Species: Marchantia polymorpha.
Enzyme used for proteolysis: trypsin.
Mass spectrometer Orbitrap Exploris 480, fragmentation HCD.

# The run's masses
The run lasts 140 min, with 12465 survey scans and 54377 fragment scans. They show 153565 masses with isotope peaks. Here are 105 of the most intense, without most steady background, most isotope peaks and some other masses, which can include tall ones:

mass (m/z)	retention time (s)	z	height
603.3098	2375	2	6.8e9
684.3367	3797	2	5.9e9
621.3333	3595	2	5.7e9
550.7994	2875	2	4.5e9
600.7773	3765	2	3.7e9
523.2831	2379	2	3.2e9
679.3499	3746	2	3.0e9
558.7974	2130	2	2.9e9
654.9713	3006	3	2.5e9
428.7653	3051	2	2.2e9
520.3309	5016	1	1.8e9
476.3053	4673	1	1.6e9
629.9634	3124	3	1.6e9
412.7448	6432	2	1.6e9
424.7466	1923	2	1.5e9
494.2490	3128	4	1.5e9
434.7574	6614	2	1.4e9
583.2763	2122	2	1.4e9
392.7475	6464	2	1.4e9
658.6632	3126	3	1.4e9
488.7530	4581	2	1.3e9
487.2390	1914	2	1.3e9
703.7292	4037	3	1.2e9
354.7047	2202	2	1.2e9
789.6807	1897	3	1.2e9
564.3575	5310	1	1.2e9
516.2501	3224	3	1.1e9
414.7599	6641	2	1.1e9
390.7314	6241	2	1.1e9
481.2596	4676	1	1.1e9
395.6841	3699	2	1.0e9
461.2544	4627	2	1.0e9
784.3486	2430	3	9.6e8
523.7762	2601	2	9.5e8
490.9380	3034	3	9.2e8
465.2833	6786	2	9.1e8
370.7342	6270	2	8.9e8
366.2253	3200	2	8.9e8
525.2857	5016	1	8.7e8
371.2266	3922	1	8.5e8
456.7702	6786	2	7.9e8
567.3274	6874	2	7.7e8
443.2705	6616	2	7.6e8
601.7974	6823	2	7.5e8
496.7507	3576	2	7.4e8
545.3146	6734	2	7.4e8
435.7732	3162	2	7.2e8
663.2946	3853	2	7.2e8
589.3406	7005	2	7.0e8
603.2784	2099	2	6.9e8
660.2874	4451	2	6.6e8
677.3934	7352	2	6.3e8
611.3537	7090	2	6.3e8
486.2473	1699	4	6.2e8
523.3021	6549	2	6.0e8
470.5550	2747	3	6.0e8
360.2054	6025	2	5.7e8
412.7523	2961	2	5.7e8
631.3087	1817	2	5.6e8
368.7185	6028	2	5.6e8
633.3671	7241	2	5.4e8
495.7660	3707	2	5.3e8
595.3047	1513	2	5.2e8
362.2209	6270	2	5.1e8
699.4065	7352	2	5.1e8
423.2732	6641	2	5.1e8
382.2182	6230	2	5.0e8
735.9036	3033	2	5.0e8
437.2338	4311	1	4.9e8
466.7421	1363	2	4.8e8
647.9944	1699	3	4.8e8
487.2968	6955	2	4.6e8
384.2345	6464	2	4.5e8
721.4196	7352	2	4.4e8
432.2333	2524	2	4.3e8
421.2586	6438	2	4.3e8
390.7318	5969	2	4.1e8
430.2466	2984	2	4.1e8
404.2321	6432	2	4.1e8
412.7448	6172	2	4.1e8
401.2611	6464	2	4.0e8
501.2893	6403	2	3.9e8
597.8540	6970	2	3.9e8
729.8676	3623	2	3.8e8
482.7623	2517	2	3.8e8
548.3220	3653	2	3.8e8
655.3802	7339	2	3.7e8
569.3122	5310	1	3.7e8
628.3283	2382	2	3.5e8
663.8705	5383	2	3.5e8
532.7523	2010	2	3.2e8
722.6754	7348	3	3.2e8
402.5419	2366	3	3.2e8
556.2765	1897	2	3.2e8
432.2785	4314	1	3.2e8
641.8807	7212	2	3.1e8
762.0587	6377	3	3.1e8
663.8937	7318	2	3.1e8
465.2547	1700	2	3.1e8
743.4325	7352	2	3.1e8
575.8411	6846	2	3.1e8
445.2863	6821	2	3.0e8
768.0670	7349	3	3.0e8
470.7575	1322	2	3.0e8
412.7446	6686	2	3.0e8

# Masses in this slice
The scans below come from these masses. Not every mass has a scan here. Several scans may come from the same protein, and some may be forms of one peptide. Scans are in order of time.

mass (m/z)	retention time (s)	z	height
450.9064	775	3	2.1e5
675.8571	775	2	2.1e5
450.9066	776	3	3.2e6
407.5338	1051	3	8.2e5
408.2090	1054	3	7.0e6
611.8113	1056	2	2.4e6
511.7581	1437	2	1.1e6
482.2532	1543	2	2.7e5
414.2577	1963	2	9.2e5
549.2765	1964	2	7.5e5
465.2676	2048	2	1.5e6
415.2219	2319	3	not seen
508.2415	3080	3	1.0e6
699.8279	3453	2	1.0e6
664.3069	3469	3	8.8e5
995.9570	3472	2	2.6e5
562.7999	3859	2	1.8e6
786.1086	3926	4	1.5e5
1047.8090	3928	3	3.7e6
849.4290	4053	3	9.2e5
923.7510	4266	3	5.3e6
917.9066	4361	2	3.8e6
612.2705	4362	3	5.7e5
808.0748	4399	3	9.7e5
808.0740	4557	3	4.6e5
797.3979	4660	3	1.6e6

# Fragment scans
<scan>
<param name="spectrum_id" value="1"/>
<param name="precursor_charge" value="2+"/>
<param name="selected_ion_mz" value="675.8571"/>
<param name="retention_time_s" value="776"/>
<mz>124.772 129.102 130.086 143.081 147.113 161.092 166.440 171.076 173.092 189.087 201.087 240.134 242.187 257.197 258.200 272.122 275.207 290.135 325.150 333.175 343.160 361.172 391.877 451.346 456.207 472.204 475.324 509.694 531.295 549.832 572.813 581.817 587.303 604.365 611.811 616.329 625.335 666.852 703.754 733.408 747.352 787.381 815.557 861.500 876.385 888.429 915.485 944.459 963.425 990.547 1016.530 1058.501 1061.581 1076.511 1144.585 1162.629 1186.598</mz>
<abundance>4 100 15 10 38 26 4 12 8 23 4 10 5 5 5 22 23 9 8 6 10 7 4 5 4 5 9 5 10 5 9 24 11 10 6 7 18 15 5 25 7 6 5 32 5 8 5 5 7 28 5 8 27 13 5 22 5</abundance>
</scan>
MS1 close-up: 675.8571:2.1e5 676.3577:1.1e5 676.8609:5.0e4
Matched peaks: y1 +K (147.113), y2 +K (275.207), y4 +SL (475.324), y5 +E (604.365), y6 +E (733.408), y7 +K (861.500), y8 +E (990.547), y9 +A (1061.581), y9^2+ (531.295), y10 +T (1162.629), y10^2+ (581.817), y11^2+ +S (625.335), b2 +TS (189.087), b3 +T (290.135), b4 +A (361.172), b7 +EKE (747.352), b8 +E (876.385), b9 +S (963.425), b10 +L (1076.511), y1-H2O (129.102), y1-NH3 (130.086), y2-H2O (257.197), y10-H2O^2+ (572.813), y11-H2O^2+ (616.329), b2-H2O (171.076), b3-H2O (272.122), b4-H2O (343.160), b5-H2O (472.204), b10-H2O (1058.501), b11-H2O (1186.598), a2 (161.092), a4 (333.175), precursor-H2O^2+ (666.852), int TA (173.092), int AE (201.087), int LK (242.187)
Suggested sequence: TSTAEKEESLKK
Estimated confidence: confident, 99%
Protein: Diacylglycerol kinase (Mp_1g28540, A0AAF6AV93)

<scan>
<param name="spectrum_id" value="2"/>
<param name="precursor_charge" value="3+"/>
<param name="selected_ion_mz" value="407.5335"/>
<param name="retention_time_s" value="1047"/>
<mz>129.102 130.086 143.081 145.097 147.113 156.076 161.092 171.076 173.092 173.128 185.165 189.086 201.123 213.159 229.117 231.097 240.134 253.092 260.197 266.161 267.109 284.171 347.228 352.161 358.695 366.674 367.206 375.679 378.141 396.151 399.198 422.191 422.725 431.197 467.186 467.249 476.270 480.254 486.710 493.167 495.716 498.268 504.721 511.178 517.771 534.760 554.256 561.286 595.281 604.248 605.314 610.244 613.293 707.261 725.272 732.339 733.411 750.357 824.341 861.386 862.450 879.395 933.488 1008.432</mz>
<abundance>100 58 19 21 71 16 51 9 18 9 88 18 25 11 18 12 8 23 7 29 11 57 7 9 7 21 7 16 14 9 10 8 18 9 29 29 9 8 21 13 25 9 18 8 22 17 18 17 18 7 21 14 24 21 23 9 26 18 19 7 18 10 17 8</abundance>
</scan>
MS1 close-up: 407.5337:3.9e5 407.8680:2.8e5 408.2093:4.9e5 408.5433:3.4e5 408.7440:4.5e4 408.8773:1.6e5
Matched peaks: y1 +K (147.113), y2 +H (284.171), y3 +D (399.198), y4 +V (498.268), y5 +D (613.293), y6 +H (750.357), y6^2+ (375.679), y7 +E (879.395), y8 +E (1008.432), y8^2+ (504.721), y9^2+ +V (554.256), b2 +LV (213.159), y1-H2O (129.102), y1-NH3 (130.086), y2-H2O (266.161), y4-H2O (480.254), y5-H2O (595.281), y6-H2O (732.339), y6-H2O^2+ (366.674), y7-H2O (861.386), y7-H2O^2+ (431.197), y8-H2O^2+ (495.716), a2 (185.165), int HDV (352.161), int EEH-H2O (378.141), int EEH (396.151), int HDVD (467.186), int EEHD (511.178)
Suggested sequence: LVEEHDVDHK
Estimated confidence: confident, 99%
Protein: Calponin-homology (CH) domain-containing protein (Mp_1g27470, A0AAF6AUV8)

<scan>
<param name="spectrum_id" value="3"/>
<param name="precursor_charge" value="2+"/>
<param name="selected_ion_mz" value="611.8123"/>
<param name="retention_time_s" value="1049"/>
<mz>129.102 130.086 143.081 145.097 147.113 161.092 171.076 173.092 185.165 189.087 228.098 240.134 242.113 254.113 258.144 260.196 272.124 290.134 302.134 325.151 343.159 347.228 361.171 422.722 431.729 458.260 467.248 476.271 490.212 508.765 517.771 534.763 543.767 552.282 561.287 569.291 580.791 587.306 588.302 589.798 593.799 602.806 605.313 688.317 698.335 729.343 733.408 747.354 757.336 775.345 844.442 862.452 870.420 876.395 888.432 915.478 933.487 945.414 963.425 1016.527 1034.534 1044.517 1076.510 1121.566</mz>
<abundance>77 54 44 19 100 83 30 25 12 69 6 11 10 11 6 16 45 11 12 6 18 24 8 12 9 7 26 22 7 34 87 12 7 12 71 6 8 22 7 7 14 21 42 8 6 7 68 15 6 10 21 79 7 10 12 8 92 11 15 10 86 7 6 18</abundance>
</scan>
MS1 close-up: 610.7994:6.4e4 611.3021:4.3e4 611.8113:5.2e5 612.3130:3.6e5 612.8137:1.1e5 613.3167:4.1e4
Compared with scan 1, this peptide measures about 128.09 Da lighter. Shared peaks include scan 1's b2, b3, b4, b7, b8, b9, b10 and y1. Moved by the same mass: that scan's y4 to 347.228 (y3 here), y5 to 476.271 (y4 here), y6 to 605.313 (y5 here), y7 to 733.408 (y6 here), y8 to 862.452 (y7 here).
Matched peaks: y1 +K (147.113), y2 +L (260.196), y3 +S (347.228), y4 +E (476.271), y5 +E (605.313), y6 +K (733.408), y7 +E (862.452), y7^2+ (431.729), y8 +A (933.487), y8^2+ (467.248), y9 +T (1034.534), y9^2+ (517.771), y10 +S (1121.566), y10^2+ (561.287), b2 +TS (189.087), b3 +T (290.134), b4 +A (361.171), b5 +E (490.212), b7 +KE (747.354), b8 +E (876.395), b9 +S (963.425), b10 +L (1076.510), y1-H2O (129.102), y1-NH3 (130.086), y4-H2O (458.260), y5-H2O (587.306), y7-H2O (844.442), y7-H2O^2+ (422.722), y8-H2O (915.478), y9-H2O (1016.527), y9-H2O^2+ (508.765), y10-H2O^2+ (552.282), b2-H2O (171.076), b3-H2O (272.124), b4-H2O (343.159), b7-H2O (729.343), b9-H2O (945.414), a2 (161.092), precursor-H2O^2+ (602.806), int TA-CO (145.097), int TA (173.092), int EK-H2O (240.134), int EK (258.144), int TAE (302.134)
Suggested sequence: TSTAEKEESLK
Estimated confidence: confident, 99%
Protein: Diacylglycerol kinase (Mp_1g28540, A0AAF6AV93)

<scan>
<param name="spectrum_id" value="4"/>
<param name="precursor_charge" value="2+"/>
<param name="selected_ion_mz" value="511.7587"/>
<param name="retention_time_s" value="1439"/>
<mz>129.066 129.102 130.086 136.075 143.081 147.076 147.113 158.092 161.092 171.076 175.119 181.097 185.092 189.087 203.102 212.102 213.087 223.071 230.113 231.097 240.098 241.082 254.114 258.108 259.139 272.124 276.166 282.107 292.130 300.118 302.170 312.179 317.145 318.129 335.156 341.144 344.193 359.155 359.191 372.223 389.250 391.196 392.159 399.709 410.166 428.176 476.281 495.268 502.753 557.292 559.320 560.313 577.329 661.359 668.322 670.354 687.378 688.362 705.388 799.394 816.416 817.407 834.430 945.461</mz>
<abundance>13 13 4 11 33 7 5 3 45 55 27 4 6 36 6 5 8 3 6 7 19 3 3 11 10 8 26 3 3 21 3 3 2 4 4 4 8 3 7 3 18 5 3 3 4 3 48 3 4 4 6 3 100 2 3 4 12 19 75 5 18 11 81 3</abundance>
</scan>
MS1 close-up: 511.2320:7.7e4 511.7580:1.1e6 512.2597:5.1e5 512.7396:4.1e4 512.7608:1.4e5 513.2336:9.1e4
Matched peaks: y1 +R (175.119), y2 +T (276.166), y3 +L (389.250), y4 +S (476.281), y5 +T (577.329), y6 +Q (705.388), y7 +E (834.430), b2 +ST (189.087), b3 +E (318.129), y1-NH3 (158.092), y2-NH3 (259.139), y3-NH3 (372.223), y5-H2O (559.320), y6-H2O (687.378), y6-NH3 (688.362), y6-H2O^2+ (344.193), y7-H2O (816.416), y7-NH3 (817.407), b2-H2O (171.076), b3-H2O (300.118), b4-H2O (428.176), a2 (161.092), precursor-H2O^2+ (502.753), int TE-CO (203.102), int QT-H2O (212.102), int TE-H2O (213.087), int QT (230.113), int TE (231.097), int EQ-H2O (240.098), int EQ (258.108), int TSL (302.170), int QTS (317.145), int TEQ-H2O (341.144), int TEQ (359.155)
Suggested sequence: STEQTSLTR
Estimated confidence: confident, 99%
Protein: Diacylglycerol kinase (Mp_1g28540, A0AAF6AV93)

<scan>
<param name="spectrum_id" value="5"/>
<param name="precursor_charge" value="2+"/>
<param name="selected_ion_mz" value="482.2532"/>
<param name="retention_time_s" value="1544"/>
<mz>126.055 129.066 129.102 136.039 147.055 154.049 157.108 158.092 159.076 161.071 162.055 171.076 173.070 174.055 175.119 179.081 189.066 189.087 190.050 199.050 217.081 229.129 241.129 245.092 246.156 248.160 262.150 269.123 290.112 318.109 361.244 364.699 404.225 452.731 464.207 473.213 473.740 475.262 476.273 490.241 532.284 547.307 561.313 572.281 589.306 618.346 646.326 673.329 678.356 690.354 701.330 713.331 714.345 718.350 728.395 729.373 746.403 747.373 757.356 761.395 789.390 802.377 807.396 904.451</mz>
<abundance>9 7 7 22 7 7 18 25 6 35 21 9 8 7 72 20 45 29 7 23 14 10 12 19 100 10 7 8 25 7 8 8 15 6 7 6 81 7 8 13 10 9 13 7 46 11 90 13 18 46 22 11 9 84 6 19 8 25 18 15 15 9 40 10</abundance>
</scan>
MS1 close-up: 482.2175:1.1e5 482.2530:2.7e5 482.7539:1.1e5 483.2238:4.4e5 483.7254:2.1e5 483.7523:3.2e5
Matched peaks: y1 +R (175.119), y2 +A (246.156), y6 (678.356), y7 +E (807.396), b4 (490.241), b5 +V (589.306), b6 +E (718.350), b7 +A (789.390), y1-H2O (157.108), y1-NH3 (158.092), y2-NH3 (229.129), b2-NH3 (269.123), b4-NH3 (473.213), b5-NH3 (572.281), b6-NH3 (701.330), a5 (561.313), a6 (690.354), a7 (761.395), precursor-NH3^2+ (473.740)
Suggested sequence: REGFVEAR
Estimated confidence: confident, 99%
Protein: Diacylglycerol kinase (Mp_1g28540, A0AAF6AV93)

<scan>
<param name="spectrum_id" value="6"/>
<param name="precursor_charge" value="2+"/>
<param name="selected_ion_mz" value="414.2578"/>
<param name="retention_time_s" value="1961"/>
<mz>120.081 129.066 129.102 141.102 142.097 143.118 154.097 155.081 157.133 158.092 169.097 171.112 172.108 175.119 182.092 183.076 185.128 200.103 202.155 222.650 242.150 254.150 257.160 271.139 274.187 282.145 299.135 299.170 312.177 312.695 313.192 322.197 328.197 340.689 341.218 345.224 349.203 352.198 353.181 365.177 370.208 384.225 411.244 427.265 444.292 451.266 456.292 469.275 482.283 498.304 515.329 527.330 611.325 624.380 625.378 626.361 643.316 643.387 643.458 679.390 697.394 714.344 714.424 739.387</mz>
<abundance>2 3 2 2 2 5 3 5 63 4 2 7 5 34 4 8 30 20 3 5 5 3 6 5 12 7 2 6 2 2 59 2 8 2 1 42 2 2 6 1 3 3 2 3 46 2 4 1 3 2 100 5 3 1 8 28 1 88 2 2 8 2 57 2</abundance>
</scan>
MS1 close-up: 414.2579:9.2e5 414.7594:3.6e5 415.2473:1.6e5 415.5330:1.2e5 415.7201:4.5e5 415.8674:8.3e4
Matched peaks: y1 +R (175.119), y2 +V (274.187), y3 +A (345.224), y4 +V (444.292), y4^2+ (222.650), y5 +A (515.329), y6 +Q (643.387), y6^2+ (322.197), y7 +A (714.424), b2 +LA (185.128), b4 +QA (384.225), y1-NH3 (158.092), y2-NH3 (257.160), y3-NH3 (328.197), y4-NH3 (427.265), y5-NH3 (498.304), y6-NH3 (626.361), y7-NH3 (697.394), y7-NH3^2+ (349.203), a2 (157.133), int AV-CO (143.118), int AV (171.112), int AQ-CO (172.108), int AQ (200.103), int AVA (242.150), int AQA (271.139), int QAV (299.170), int AVAV (341.218), int AQAV (370.208)
Suggested sequence: LAQAVAVR
Estimated confidence: confident, 99%
Protein: Diacylglycerol kinase (Mp_1g28540, A0AAF6AV93)
Looks chimeric with: IEQMQEAVHR, 3+, precursor 414.21. Ions: y2 (312.177), y3 (411.244), y4 (482.283), y5 (611.325), y6 (739.387)

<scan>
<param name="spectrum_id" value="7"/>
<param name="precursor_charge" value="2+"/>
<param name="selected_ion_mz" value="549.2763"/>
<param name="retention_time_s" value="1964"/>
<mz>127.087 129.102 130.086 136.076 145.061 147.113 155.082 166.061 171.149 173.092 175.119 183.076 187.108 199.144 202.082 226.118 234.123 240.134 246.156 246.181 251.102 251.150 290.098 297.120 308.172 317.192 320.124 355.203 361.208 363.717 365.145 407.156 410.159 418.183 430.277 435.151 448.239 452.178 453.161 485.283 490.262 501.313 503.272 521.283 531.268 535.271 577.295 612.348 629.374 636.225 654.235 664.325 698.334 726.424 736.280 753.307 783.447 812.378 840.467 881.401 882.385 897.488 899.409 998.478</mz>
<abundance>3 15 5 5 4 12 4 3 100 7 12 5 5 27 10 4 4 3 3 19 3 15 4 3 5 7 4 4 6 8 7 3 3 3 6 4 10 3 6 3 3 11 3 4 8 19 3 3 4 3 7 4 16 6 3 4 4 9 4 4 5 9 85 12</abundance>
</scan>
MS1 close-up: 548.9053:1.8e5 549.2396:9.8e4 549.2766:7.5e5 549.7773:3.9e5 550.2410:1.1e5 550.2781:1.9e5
Matched peaks: y1 +K (147.113), y2 +V (246.181), y3 +D (361.208), y4 +S (448.239), y5 +S (535.271), y6 +Y (698.334), y7 +N (812.378), y8 +S (899.409), y9 +V (998.478), b2 +VV (199.144), y1-H2O (129.102), y1-NH3 (130.086), y8-H2O (881.401), y8-NH3 (882.385), a2 (171.149), int VS (187.108), int SN (202.082), int YS (251.102), int SSD (290.098), int SNY (365.145), int SNYS (452.178), int YSSD (453.161), imm Y (136.076)
Suggested sequence: VVSNYSSDVK
Estimated confidence: confident, 99%
Protein: Calponin-homology (CH) domain-containing protein (Mp_1g27470, A0AAF6AUV8)
Looks chimeric with: EAGGGPQAIAAR, 2+, precursor 549.29. Ions: y1 (175.119), y2 (246.156), y3 (317.192), y4 (430.277), y5 (501.313), y6 (629.374), y7 (726.424), y8 (783.447), y9 (840.467), y10 (897.488)

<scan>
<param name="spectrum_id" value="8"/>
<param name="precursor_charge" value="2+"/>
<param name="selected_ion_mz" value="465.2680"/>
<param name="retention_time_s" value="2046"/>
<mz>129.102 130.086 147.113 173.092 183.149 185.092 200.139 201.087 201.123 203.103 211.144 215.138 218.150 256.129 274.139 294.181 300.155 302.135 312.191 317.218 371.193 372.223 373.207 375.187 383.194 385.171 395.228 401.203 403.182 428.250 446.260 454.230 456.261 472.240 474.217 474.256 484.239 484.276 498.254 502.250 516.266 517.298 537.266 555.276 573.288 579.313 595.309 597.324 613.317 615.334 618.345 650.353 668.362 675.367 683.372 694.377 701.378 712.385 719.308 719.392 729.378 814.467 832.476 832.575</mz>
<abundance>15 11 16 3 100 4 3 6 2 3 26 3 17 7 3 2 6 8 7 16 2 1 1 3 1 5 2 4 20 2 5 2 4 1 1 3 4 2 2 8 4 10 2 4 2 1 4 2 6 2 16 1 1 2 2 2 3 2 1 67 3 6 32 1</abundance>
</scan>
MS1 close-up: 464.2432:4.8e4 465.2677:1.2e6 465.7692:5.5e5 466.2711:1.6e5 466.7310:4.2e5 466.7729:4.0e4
Matched peaks: y1 +K (147.113), y2 +A (218.150), y3 +V (317.218), y4 +E (446.260), y5 +A (517.298), y6 +T (618.345), y7 +T (719.392), y8 +L (832.476), b2 +PL (211.144), b3 +T (312.191), b5 +TA (484.276), b6 +E (613.317), b7 +V (712.385), y1-H2O (129.102), y1-NH3 (130.086), y2-H2O (200.139), y2-NH3 (201.123), y4-H2O (428.250), y7-H2O (701.378), y8-H2O (814.467), b3-H2O (294.181), b4-H2O (395.228), b6-H2O (595.309), b7-H2O (694.377), a2 (183.149), precursor-H2O^2+ (456.261), int TA (173.092), int TT-H2O (185.092), int AE (201.087), int TT (203.103), int LT (215.138), int TTA-H2O (256.129), int TTA (274.139), int AEV (300.155), int TAE (302.135), int AEVA (371.193), int TAEV (401.203), int TTAE (403.182)
Suggested sequence: PLTTAEVAK
Estimated confidence: confident, 99%
Protein: Calponin-homology (CH) domain-containing protein (Mp_1g27470, A0AAF6AUV8)

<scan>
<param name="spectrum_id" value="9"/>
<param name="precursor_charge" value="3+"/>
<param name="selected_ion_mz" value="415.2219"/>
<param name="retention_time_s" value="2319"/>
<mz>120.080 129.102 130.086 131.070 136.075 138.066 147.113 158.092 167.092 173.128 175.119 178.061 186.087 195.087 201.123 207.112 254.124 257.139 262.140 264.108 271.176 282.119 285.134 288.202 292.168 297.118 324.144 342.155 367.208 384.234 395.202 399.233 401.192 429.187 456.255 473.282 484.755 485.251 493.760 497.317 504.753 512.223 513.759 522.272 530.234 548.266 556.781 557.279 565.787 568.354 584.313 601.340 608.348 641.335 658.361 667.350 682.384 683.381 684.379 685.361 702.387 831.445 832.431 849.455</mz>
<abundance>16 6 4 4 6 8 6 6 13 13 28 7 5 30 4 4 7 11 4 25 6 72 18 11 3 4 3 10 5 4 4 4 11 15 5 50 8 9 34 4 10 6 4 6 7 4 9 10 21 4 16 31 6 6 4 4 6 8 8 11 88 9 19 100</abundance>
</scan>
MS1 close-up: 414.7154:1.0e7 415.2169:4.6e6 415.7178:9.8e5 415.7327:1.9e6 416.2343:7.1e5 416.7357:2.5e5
Matched peaks: y1 +R (175.119), y2 +L (288.202), y4 +GQ (473.282), y5 +Q (601.340), y6 +T (702.387), y7 +F (849.455), y8^2+ +H (493.760), y9^2+ +G (522.272), y10^2+ +S (565.787), b2 +LS (201.123), b4 +GH (395.202), y1-NH3 (158.092), y2-NH3 (271.176), y3-NH3 (399.233), y4-NH3 (456.255), y5-NH3 (584.313), y6-H2O (684.379), y6-NH3 (685.361), y7-H2O (831.445), y7-NH3 (832.431), y8-H2O^2+ (484.755), y8-NH3^2+ (485.251), y9-NH3^2+ (513.759), y10-H2O^2+ (556.781), y10-NH3^2+ (557.279), a2 (173.128), a4 (367.208), int GH-CO (167.092), int QG (186.087), int GH (195.087), int HF-CO (257.139), int SGH-H2O (264.108), int SGH (282.119), int HF (285.134), int GHF (342.155), int SGHF (429.187), imm F (120.080)
Suggested sequence: LSGHFTQGQLR
Estimated confidence: confident, 99%
Protein: Calponin-homology (CH) domain-containing protein (Mp_1g27470, A0AAF6AUV8)

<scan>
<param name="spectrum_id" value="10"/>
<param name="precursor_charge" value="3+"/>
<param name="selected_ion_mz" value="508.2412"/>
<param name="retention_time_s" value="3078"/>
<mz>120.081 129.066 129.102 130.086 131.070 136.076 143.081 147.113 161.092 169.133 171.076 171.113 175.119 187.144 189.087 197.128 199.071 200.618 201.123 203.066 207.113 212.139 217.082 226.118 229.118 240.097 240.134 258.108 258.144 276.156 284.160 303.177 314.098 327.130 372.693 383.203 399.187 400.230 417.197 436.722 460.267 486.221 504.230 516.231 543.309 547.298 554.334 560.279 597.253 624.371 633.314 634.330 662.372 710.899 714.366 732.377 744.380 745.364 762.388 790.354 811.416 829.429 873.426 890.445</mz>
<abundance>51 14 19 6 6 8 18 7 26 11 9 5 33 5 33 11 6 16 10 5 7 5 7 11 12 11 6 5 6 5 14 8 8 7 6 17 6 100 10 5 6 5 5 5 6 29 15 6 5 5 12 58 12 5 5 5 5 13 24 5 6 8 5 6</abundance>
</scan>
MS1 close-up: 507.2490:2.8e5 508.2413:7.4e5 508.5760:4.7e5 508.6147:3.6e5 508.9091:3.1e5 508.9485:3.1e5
Matched peaks: y1 +R (175.119), y2 +Q (303.177), y3 +P (400.230), y3^2+ (200.618), y4 +F (547.298), y5 +S (634.330), y6 +Q (762.388), y7 +Q (890.445), b2 +ST (189.087), b4 +LD (417.197), b5 +S (504.230), y3-NH3 (383.203), y6-H2O (744.380), y6-NH3 (745.364), y6-H2O^2+ (372.693), y7-NH3 (873.426), y7-H2O^2+ (436.722), b2-H2O (171.076), b3-H2O (284.160), b4-H2O (399.187), b5-H2O (486.221), a2 (161.092), int SE-H2O (199.071), int LD-CO (201.123), int DS (203.066), int SE (217.082), int PQ (226.118), int LD (229.118), int EQ-H2O (240.097), int EQ (258.108), imm F (120.081)
Suggested sequence: STLDSEQQSFPQR
Estimated confidence: confident, 99%
Protein: Diacylglycerol kinase (Mp_1g28540, A0AAF6AV93)

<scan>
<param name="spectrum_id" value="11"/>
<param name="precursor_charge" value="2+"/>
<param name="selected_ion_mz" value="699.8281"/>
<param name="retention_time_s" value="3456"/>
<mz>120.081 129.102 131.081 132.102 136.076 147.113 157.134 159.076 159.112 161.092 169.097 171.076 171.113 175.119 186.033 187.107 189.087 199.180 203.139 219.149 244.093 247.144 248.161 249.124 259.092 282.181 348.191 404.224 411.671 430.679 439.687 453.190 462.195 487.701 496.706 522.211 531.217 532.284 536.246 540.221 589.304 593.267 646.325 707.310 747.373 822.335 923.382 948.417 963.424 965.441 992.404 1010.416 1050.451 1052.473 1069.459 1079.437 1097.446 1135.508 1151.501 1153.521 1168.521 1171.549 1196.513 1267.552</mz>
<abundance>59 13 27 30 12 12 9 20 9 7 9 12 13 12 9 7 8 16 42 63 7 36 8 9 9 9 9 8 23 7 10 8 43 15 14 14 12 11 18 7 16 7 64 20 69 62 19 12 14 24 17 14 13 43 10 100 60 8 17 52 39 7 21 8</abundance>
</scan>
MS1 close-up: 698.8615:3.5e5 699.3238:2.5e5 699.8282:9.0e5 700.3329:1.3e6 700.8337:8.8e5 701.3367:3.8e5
Matched peaks: y1 +L (132.102), y2 +A (203.139), b4 (536.246), b5 +G (593.267), b6 +N (707.310), b7 +D (822.335), b7^2+ (411.671), b8 +T (923.382), b8^2+ (462.195), b9 +S (1010.416), b10 +S (1097.446), b11 +V (1196.513), b12 +A (1267.552), b8-H2O^2+ (453.190), b9-H2O (992.404), b9-H2O^2+ (496.706), b10-H2O (1079.437), b10-H2O^2+ (540.221), a10 (1069.459), a11 (1168.521), imm Y (136.076)
Suggested sequence: RDTYGNDTSSVAL
Estimated confidence: confident, 99%
Protein: Diacylglycerol kinase (Mp_1g28540, A0AAF6AV93)

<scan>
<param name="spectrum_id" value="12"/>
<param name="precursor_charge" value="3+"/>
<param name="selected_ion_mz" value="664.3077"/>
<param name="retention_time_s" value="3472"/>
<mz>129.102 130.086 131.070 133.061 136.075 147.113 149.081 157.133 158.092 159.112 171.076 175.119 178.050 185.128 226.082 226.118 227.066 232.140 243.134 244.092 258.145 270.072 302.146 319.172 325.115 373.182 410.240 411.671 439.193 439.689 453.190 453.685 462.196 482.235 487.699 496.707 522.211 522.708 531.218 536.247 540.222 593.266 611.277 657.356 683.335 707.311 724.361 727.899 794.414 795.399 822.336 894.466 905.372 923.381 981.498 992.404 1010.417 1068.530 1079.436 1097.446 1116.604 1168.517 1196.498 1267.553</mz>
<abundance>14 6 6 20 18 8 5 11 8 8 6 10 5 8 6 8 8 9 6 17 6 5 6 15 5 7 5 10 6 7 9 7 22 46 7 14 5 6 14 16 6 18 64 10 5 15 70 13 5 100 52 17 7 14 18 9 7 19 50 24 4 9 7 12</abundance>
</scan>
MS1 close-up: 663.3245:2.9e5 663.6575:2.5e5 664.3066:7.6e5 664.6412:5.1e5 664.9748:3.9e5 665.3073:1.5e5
Against scan 11, the neutral mass is about 592.26 Da heavier. The peaks in common include scan 11's b6, b7, b7^2+, b8, b8^2+, b9, b10 and b12. Moved by the same mass: scan 11's y1 to 724.361 (y6 here), y2 to 795.399 (y7 here).
Matched peaks: y1 +R (175.119), y2 +G (232.140), y3 +S (319.172), y4 +Y (482.235), y5 +E (611.277), y6 +L (724.361), y7 +A (795.399), y8 +V (894.466), y9 +S (981.498), y10 +S (1068.530), b3 +RDT (373.182), b4 +Y (536.247), b5 +G (593.266), b6 +N (707.311), b7 +D (822.336), b7^2+ (411.671), b8 +T (923.381), b8^2+ (462.196), b9 +S (1010.417), b10 +S (1097.446), b12 +VA (1267.553), y1-NH3 (158.092), y3-NH3 (302.146), b8-H2O (905.372), b8-H2O^2+ (453.190), b8-NH3^2+ (453.685), b9-H2O (992.404), b9-H2O^2+ (496.707), b10-H2O (1079.436), b10-H2O^2+ (540.222), int AL-CO (157.133), int AL (185.128), int LE (243.134), int SVA (258.145), imm Y (136.075)
Suggested sequence: RDTYGNDTSSVALEYSGR
Estimated confidence: confident, 99%
Protein: Diacylglycerol kinase (Mp_1g28540, A0AAF6AV93)

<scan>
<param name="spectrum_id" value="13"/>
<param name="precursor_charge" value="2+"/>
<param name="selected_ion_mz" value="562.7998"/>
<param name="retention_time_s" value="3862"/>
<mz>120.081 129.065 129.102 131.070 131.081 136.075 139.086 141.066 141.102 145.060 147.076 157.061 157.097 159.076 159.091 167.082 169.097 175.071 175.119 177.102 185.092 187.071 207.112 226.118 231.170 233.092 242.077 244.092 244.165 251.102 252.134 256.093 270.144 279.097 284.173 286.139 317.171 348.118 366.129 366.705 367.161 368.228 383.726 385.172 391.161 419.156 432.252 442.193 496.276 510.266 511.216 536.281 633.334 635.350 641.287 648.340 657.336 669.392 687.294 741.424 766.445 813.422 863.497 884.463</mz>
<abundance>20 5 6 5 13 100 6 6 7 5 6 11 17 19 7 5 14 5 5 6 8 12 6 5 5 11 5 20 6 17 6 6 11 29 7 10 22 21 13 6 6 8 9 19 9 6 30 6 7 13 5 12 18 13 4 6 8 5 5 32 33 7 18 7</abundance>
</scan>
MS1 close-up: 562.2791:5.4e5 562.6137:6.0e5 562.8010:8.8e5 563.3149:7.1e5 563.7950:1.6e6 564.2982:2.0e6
Matched peaks: y2 +VL (231.170), y3 +H (368.228), y6 +TSL (669.392), y7 +P (766.445), y7^2+ (383.726), y8 +P (863.497), y8^2+ (432.252), b2 +SS (175.071), b2-H2O (157.061), b3-H2O (244.092), a2 (147.076)
Suggested sequence: SSSPPTSLHVL
Estimated confidence: confident, 99%
Protein: Diacylglycerol kinase (Mp_1g28540, A0AAF6AV93)

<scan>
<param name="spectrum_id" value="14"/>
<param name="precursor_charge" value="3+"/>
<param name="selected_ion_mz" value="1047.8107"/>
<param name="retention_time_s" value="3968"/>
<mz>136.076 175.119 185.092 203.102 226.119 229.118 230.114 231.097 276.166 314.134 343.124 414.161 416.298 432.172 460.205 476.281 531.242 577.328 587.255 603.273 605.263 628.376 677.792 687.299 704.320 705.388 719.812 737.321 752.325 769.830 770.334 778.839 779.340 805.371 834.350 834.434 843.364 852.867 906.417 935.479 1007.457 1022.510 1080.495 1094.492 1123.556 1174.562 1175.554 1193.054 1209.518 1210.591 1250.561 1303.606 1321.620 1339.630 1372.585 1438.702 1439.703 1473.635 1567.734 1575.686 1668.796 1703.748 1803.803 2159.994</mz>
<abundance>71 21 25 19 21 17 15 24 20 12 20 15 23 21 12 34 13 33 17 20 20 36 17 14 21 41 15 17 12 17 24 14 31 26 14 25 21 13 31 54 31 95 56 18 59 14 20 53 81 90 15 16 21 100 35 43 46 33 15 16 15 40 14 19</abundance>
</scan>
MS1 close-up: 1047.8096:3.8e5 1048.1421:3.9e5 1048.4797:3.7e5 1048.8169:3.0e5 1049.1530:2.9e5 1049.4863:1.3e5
Relative to scan 4, this peptide measures about 2118.91 Da heavier. Recurring here: that scan's y1, y2, y4, y5, y6 and y7.
Matched peaks: y1 +R (175.119), y2 +T (276.166), y4 +SL (476.281), y5 +T (577.328), y6 +Q (705.388), y7 +E (834.434), y8 +T (935.479), y9 +S (1022.510), y10 +T (1123.556), y11 +S (1210.591), y12 +E (1339.630), y13 +V (1438.702), y14 +E (1567.734), y15 +T (1668.796), b5 (603.273), b6 +T (704.320), b7 +T (805.371), b8 +T (906.417), b9 +T (1007.457), b10 +S (1094.492), b11 +D (1209.518), b11^2+ (605.263), b12 +Y (1372.585), b13 +T (1473.635), b13^2+ (737.321), y12-H2O (1321.620), b6-NH3 (687.299), b12-H2O^2+ (677.792), b14-H2O^2+ (778.839), b14-NH3^2+ (779.340), b15-H2O^2+ (843.364), int TT-H2O (185.092), int TT (203.102), int EV (229.118), int QT (230.114), int TE (231.097), int TEQT (460.205), imm Y (136.076), y13 isotope (1439.703)
Suggested sequence: TDRTETTTTSDYTTEVESTSTEQTSLTR
Estimated confidence: confident, 99%
Protein: Diacylglycerol kinase (Mp_1g28540, A0AAF6AV93)

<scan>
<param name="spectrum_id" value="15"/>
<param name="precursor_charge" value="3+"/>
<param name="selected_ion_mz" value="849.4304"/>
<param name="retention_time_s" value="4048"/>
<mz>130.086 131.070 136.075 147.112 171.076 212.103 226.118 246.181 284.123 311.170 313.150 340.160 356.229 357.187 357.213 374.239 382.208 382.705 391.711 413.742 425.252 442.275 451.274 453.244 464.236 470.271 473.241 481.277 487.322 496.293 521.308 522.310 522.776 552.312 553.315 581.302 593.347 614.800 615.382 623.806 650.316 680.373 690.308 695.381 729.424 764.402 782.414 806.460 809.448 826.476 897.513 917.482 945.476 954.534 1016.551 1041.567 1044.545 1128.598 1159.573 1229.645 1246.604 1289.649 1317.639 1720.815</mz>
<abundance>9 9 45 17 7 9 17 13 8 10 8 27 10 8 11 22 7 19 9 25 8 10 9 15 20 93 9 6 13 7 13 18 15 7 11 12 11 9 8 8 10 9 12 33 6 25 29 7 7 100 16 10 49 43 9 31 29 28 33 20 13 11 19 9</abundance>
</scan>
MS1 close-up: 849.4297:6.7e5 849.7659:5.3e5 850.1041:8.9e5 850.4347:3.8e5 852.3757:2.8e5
Matched peaks: y1 +K (147.112), y2 +V (246.181), y3 +Q (374.239), y4 +I (487.322), y5 +Q (615.382), y6 +N (729.424), y7 +P (826.476), y7^2+ (413.742), y8 +A (897.513), y9 +G (954.534), y10 +S (1041.567), y11 +S (1128.598), y12 +T (1229.645), b3 +REA (357.187), b4 +L (470.271), b6 +PQ (695.381), b7 +S (782.414), b7^2+ (391.711), b8 +Y (945.476), b8^2+ (473.241), b9 +V (1044.545), b9^2+ (522.776), b10 +D (1159.573), b11 +S (1246.604), b11^2+ (623.806), b12 +A (1317.639), b17 (1720.815), y1-NH3 (130.086), y3-H2O (356.229), y3-NH3 (357.213), y7-NH3 (809.448), b3-NH3 (340.160), b4-NH3 (453.244), b7-H2O (764.402), b7-H2O^2+ (382.705), b8-H2O^2+ (464.236), b11-H2O^2+ (614.800), b12-H2O^2+ (650.316), a4 (442.275), a8 (917.482), a9 (1016.551), a12 (1289.649), int PN (212.103), int PQ (226.118), int PQS (313.150), int PNQIQ (581.302), int PNQIQV (680.373), int PQSYVD (690.308), imm Y (136.075)
Suggested sequence: REALPQSYVDSATSSGAPNQIQVK
Estimated confidence: confident, 99%
Protein: Diacylglycerol kinase (Mp_1g28540, A0AAF6AV93)

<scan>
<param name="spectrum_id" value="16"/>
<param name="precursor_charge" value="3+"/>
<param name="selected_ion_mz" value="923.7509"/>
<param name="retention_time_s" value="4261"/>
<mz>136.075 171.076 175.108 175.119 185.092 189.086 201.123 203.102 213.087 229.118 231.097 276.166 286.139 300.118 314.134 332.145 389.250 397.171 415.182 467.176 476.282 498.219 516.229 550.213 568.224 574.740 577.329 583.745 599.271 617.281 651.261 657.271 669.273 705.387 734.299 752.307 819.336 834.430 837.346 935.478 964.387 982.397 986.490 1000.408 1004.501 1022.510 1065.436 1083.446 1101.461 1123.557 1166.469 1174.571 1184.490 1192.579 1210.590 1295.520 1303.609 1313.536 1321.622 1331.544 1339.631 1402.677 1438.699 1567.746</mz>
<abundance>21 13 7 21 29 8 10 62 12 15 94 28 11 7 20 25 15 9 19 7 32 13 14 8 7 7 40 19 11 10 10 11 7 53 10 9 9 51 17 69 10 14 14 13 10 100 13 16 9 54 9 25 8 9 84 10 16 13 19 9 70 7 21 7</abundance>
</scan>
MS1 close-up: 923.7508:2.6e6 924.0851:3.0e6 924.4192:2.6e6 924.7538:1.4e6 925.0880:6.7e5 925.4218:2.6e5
Compared with scan 14, this peptide measures about 372.18 Da lighter. Shared peaks include that scan's y7, y8, y9, y10, y11, y12, y13 and y14. Moved by the same mass: that scan's b5 to 231.097 (b2 here), b6 to 332.145 (b3 here), b11 to 837.346 (b8 here), b12 to 1000.408 (b9 here), b13 to 1101.461 (b10 here).
Matched peaks: y1 +R (175.119), y2 +T (276.166), y3 +L (389.250), y4 +S (476.282), y5 +T (577.329), y6 +Q (705.387), y7 +E (834.430), y8 +T (935.478), y9 +S (1022.510), y10 +T (1123.557), y11 +S (1210.590), y12 +E (1339.631), y13 +V (1438.699), y14 +E (1567.746), b2 +TE (231.097), b3 +T (332.145), b8 (837.346), b9 +Y (1000.408), b10 +T (1101.461), b12 +TE (1331.544), y9-H2O (1004.501), y11-H2O (1192.579), y12-H2O (1321.622), b2-H2O (213.087), b3-H2O (314.134), b4-H2O (415.182), b5-H2O (516.229), b6-H2O (617.281), b8-H2O (819.336), b9-H2O (982.397), b10-H2O (1083.446), b11-H2O (1184.490), b12-H2O (1313.536), a2 (203.102), int TS-H2O (171.076), int TS (189.086), int SL (201.123), int EV (229.118), int TSDY (467.176), imm Y (136.075)
Suggested sequence: TETTTTSDYTTEVESTSTEQTSLTR
Estimated confidence: confident, 99%
Protein: Diacylglycerol kinase (Mp_1g28540, A0AAF6AV93)

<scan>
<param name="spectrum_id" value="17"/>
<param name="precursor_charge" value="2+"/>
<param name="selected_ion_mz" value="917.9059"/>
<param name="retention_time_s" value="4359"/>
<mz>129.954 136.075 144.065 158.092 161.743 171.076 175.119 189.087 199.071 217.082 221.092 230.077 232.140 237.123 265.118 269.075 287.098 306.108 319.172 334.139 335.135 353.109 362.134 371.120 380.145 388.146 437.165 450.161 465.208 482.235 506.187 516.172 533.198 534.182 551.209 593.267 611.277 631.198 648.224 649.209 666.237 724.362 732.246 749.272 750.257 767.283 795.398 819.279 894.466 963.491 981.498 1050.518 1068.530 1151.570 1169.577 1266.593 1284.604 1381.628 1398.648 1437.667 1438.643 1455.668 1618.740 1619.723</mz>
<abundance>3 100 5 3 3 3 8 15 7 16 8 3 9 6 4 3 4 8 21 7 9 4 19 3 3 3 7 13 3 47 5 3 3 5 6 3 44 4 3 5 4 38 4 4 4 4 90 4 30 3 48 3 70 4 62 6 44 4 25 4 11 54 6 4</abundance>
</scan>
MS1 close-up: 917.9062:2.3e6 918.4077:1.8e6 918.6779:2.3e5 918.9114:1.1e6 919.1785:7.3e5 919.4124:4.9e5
Relative to scan 12, the neutral mass is about 156.10 Da lighter. Shared peaks include scan 12's y3, y4, y5, y6, y7, y8, y9 and y10. Moved by the same mass: scan 12's b3 to 217.082 (b2 here), b4 to 380.145 (b3 here), b5 to 437.165 (b4 here), b6 to 551.209 (b5 here), b7 to 666.237 (b6 here).
Matched peaks: y1 +R (175.119), y2 +G (232.140), y3 +S (319.172), y4 +Y (482.235), y5 +E (611.277), y6 +L (724.362), y7 +A (795.398), y8 +V (894.466), y9 +S (981.498), y10 +S (1068.530), y11 +T (1169.577), y12 +D (1284.604), y13 +N (1398.648), y14 +G (1455.668), y15 +Y (1618.740), b2 +DT (217.082), b3 +Y (380.145), b4 +G (437.165), b5 +N (551.209), b6 +D (666.237), b7 +T (767.283), y1-NH3 (158.092), y4-NH3 (465.208), y5-H2O (593.267), y9-H2O (963.491), y10-H2O (1050.518), y11-H2O (1151.570), y12-H2O (1266.593), y13-NH3 (1381.628), y14-H2O (1437.667), y14-NH3 (1438.643), b2-H2O (199.071), b3-H2O (362.134), b5-H2O (533.198), b5-NH3 (534.182), b6-H2O (648.224), b6-NH3 (649.209), b7-H2O (749.272), b7-NH3 (750.257), a2 (189.087), int YG (221.092), int ND (230.077), int TY-CO (237.123), int TY (265.118), int GND (287.098), int YGN (335.135), int GNDT (388.146), int YGND (450.161), imm Y (136.075)
Suggested sequence: DTYGNDTSSVALEYSGR
Estimated confidence: confident, 99%
Protein: Diacylglycerol kinase (Mp_1g28540, A0AAF6AV93)

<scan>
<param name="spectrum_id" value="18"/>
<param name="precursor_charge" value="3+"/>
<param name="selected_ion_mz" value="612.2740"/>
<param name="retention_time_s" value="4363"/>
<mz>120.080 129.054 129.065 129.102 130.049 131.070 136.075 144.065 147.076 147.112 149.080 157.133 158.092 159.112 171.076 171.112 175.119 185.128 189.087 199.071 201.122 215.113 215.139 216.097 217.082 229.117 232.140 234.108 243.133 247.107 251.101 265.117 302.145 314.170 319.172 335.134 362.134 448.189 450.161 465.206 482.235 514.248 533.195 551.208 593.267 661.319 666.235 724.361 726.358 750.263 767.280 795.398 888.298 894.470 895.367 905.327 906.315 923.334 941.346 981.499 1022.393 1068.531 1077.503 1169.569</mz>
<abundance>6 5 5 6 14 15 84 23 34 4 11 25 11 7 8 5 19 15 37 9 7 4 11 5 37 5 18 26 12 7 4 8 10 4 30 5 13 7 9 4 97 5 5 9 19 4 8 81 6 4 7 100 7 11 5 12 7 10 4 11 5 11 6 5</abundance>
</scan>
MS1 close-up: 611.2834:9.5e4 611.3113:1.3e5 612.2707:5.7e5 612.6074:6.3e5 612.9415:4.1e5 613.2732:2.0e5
Same neutral mass as scan 17, in a different charge state and at about the same time. Shared peaks include scan 17's y3, y4, y6, y7, y8, y9, y10 and y11.
Matched peaks: y1 +R (175.119), y2 +G (232.140), y3 +S (319.172), y4 +Y (482.235), y6 +LE (724.361), y7 +A (795.398), y8 +V (894.470), y9 +S (981.499), y10 +S (1068.531), y11 +T (1169.569), b2 +DT (217.082), b5 +YGN (551.208), b6 +D (666.235), b7 +T (767.280), b9 +SS (941.346), y1-NH3 (158.092), y2-NH3 (215.113), y3-NH3 (302.145), y4-NH3 (465.206), y5-H2O (593.267), b2-H2O (199.071), b3-H2O (362.134), b5-H2O (533.195), b7-NH3 (750.263), b9-H2O (923.334), a2 (189.087), int AL-CO (157.133), int VA (171.112), int AL (185.128), int LE-CO (215.139), int LE (243.133), int TY-H2O (247.107), int YS (251.101), int TY (265.117), int ALE (314.170), int YGN (335.134), int YGND (450.161), imm Y (136.075)
Suggested sequence: DTYGNDTSSVALEYSGR
Estimated confidence: confident, 99%
Protein: Diacylglycerol kinase (Mp_1g28540, A0AAF6AV93)

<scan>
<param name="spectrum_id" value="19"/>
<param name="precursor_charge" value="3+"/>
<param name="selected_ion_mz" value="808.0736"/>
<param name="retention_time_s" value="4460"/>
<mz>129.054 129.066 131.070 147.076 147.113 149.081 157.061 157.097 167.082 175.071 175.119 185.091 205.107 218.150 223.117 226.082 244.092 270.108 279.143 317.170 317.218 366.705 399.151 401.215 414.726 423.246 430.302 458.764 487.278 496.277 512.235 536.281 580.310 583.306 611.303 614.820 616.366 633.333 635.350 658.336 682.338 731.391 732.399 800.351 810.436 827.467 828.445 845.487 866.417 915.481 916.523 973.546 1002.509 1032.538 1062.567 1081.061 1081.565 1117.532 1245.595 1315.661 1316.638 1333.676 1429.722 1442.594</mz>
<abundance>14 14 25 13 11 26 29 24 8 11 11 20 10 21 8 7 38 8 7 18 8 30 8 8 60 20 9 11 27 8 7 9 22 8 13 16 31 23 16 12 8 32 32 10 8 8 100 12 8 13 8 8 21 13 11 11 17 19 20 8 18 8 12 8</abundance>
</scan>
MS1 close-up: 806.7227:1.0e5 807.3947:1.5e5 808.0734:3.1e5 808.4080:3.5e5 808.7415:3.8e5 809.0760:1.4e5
Relative to scan 13, this peptide measures about 1297.61 Da heavier. Recurring here: scan 13's b2. Shifted by that mass, divided by the ion's charge: scan 13's y7^2+ to 1032.538 (y21^2+ here), y8^2+ to 1081.061 (y22^2+ here).
Matched peaks: y1 +K (147.113), y2 +A (218.150), y3 +V (317.218), y4 +L (430.302), y6 +GE (616.366), y7 +N(deam) (731.391), y8 +P (828.445), y8^2+ (414.726), y9 +S (915.481), y10 +S (1002.509), y11 +D (1117.532), y13 +GA (1245.595), y14 +A (1316.638), y15 +L (1429.722), y21^2+ (1032.538), y22^2+ +P (1081.061), b2 +SS (175.071), y8-H2O (810.436), b2-H2O (157.061), b3-H2O (244.092), b12-H2O^2+ (580.310), a2 (147.076), int AG (129.066), int SP-CO (157.097), int SP-H2O (167.082), int SP (185.091), int PN(deam)G (270.108), int PN(deam)GE (399.151), int PPTSL (496.277), int PN(deam)GEL (512.235), int PTSLH (536.281), int PN(deam)GELV (611.303), int PPTSLH (633.333), int PTSLHV (635.350), y22^2+ isotope (1081.565)
Suggested sequence: SSSPPTSLHVLAGADSSPN(deam)GELVAK
Estimated confidence: confident, 99%
Protein: Diacylglycerol kinase (Mp_1g28540, A0AAF6AV93)

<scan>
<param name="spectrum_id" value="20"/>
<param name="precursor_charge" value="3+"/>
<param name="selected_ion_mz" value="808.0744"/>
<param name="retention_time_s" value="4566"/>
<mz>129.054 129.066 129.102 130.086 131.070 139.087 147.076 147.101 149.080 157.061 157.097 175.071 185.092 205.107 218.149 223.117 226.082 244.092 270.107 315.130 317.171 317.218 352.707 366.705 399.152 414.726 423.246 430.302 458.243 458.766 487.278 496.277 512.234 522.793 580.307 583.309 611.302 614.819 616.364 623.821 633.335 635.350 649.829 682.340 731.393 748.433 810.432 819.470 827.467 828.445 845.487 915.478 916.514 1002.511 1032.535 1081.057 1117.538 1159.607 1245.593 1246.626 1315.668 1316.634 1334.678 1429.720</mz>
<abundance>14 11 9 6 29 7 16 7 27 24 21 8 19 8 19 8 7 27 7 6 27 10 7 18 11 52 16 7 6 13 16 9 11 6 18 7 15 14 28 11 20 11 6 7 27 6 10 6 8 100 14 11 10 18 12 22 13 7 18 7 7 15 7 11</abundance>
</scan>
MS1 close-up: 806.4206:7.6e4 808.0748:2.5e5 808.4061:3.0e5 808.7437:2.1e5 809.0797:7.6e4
Same precursor as scan 19, but 2 min later. Shared peaks include scan 19's y9, y10, y11, y13, y14, y15, y21^2+ and y22^2+.
Matched peaks: y2 +AK (218.149), y3 +V (317.218), y4 +L (430.302), y6 +GE (616.364), y7 +N(deam) (731.393), y8 +P (828.445), y8^2+ (414.726), y9 +S (915.478), y9^2+ (458.243), y10 +S (1002.511), y11 +D (1117.538), y13 +GA (1245.593), y14 +A (1316.634), y15 +L (1429.720), y21^2+ (1032.535), y22^2+ +P (1081.057), b2 +SS (175.071), y1-H2O (129.102), y1-NH3 (130.086), y8-H2O (810.432), b2-H2O (157.061), b3-H2O (244.092), b12-H2O (1159.607), b12-H2O^2+ (580.307), a2 (147.076), int AG (129.066), int SP-CO (157.097), int SP (185.092), int PN(deam)G (270.107), int AGAD (315.130), int PN(deam)GE (399.152), int PPTSL (496.277), int PN(deam)GEL (512.234), int PN(deam)GELV (611.302), int PPTSLH (633.335), int PTSLHV (635.350)
Suggested sequence: SSSPPTSLHVLAGADSSPN(deam)GELVAK
Estimated confidence: confident, 99%
Protein: Diacylglycerol kinase (Mp_1g28540, A0AAF6AV93)

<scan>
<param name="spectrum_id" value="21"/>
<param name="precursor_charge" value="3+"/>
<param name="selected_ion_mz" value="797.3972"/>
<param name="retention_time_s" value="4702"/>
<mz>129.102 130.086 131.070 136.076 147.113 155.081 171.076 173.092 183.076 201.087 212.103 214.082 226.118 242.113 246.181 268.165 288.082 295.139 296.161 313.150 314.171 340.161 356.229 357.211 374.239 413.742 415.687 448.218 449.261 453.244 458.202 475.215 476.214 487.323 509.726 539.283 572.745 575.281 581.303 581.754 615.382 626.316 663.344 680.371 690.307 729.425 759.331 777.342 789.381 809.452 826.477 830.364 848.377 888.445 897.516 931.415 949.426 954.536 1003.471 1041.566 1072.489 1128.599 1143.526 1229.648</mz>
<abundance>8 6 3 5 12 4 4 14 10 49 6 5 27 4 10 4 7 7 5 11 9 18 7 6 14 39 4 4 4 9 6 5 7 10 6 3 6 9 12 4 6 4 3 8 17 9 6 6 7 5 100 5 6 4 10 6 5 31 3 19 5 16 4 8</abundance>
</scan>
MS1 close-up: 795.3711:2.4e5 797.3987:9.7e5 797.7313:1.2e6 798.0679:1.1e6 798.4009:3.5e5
Relative to scan 15, this peptide measures about 156.10 Da lighter. Recurring here: scan 15's y6, y7, y7^2+, y8, y9, y10, y11 and y12. Shifted by that mass: that scan's b3 to 201.087 (b2 here), b4 to 314.171 (b3 here), b6 to 539.283 (b5 here), b7 to 626.316 (b6 here), b8 to 789.381 (b7 here).
Matched peaks: y1 +K (147.113), y2 +V (246.181), y3 +Q (374.239), y4 +I (487.323), y5 +Q (615.382), y6 +N (729.425), y7 +P (826.477), y7^2+ (413.742), y8 +A (897.516), y8^2+ (449.261), y9 +G (954.536), y10 +S (1041.566), y11 +S (1128.599), y12 +T (1229.648), b2 +EA (201.087), b3 +L (314.171), b5 +PQ (539.283), b6 +S (626.316), b7 +Y (789.381), b8 +V (888.445), b9 +D (1003.471), y1-H2O (129.102), y1-NH3 (130.086), y3-H2O (356.229), y3-NH3 (357.211), y7-NH3 (809.452), b2-H2O (183.076), b3-H2O (296.161), b10-H2O (1072.489), b11-H2O (1143.526), a2 (173.092), int PN (212.103), int PQ (226.118), int PQS-H2O (295.139), int PQS (313.150), int PNQ (340.161), int PNQI (453.244), int PQSY (476.214), int PQSYV (575.281), int PNQIQ (581.303), int PNQIQV (680.371), int PQSYVD (690.307), imm Y (136.076)
Suggested sequence: EALPQSYVDSATSSGAPNQIQVK
Estimated confidence: confident, 99%
Protein: Diacylglycerol kinase (Mp_1g28540, A0AAF6AV93)

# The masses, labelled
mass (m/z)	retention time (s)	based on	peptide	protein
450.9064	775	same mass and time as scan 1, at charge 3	TSTAEKEESLKK	Diacylglycerol kinase (A0AAF6AV93)
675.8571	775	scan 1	TSTAEKEESLKK	Diacylglycerol kinase (A0AAF6AV93)
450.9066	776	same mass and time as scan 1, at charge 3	TSTAEKEESLKK	Diacylglycerol kinase (A0AAF6AV93)
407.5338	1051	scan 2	LVEEHDVDHK	Calponin-homology (CH) domain-containing protein (A0AAF6AUV8)
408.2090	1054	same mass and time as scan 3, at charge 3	TSTAEKEESLK	Diacylglycerol kinase (A0AAF6AV93)
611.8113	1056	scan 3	TSTAEKEESLK	Diacylglycerol kinase (A0AAF6AV93)
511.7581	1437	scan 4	STEQTSLTR	Diacylglycerol kinase (A0AAF6AV93)
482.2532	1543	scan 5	REGFVEAR	Diacylglycerol kinase (A0AAF6AV93)
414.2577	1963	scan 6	LAQAVAVR	Diacylglycerol kinase (A0AAF6AV93)
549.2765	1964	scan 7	VVSNYSSDVK	Calponin-homology (CH) domain-containing protein (A0AAF6AUV8)
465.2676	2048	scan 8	PLTTAEVAK	Calponin-homology (CH) domain-containing protein (A0AAF6AUV8)
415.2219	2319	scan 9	LSGHFTQGQLR	Calponin-homology (CH) domain-containing protein (A0AAF6AUV8)
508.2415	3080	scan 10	STLDSEQQSFPQR	Diacylglycerol kinase (A0AAF6AV93)
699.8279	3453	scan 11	RDTYGNDTSSVAL	Diacylglycerol kinase (A0AAF6AV93)
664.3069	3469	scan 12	RDTYGNDTSSVALEYSGR	Diacylglycerol kinase (A0AAF6AV93)
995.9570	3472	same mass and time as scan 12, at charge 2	RDTYGNDTSSVALEYSGR	Diacylglycerol kinase (A0AAF6AV93)
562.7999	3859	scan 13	SSSPPTSLHVL	Diacylglycerol kinase (A0AAF6AV93)
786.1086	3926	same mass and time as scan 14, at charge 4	TDRTETTTTSDYTTEVESTSTEQTSLTR	Diacylglycerol kinase (A0AAF6AV93)
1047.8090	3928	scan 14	TDRTETTTTSDYTTEVESTSTEQTSLTR	Diacylglycerol kinase (A0AAF6AV93)
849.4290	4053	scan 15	REALPQSYVDSATSSGAPNQIQVK	Diacylglycerol kinase (A0AAF6AV93)
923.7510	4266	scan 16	TETTTTSDYTTEVESTSTEQTSLTR	Diacylglycerol kinase (A0AAF6AV93)
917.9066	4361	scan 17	DTYGNDTSSVALEYSGR	Diacylglycerol kinase (A0AAF6AV93)
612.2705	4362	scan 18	DTYGNDTSSVALEYSGR	Diacylglycerol kinase (A0AAF6AV93)
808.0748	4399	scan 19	SSSPPTSLHVLAGADSSPN(deam)GELVAK	Diacylglycerol kinase (A0AAF6AV93)
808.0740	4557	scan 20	SSSPPTSLHVLAGADSSPN(deam)GELVAK	Diacylglycerol kinase (A0AAF6AV93)
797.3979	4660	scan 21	EALPQSYVDSATSSGAPNQIQVK	Diacylglycerol kinase (A0AAF6AV93)

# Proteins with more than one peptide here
- Scans 1, 3, 4, 5, 6, 10, 11, 12, 13, 14, 15, 16, 17, 18, 19, 20 and 21: 15 peptides of Diacylglycerol kinase (Mp_1g28540, A0AAF6AV93). These scans cover residues 66-114, 125-183, 217-228, 575-582 and 612-619 of its 667 residues.
- Scans 2, 7, 8 and 9: 4 peptides of Calponin-homology (CH) domain-containing protein (Mp_1g27470, A0AAF6AUV8). These scans cover residues 14-24, 58-76 and 288-297 of its 702 residues.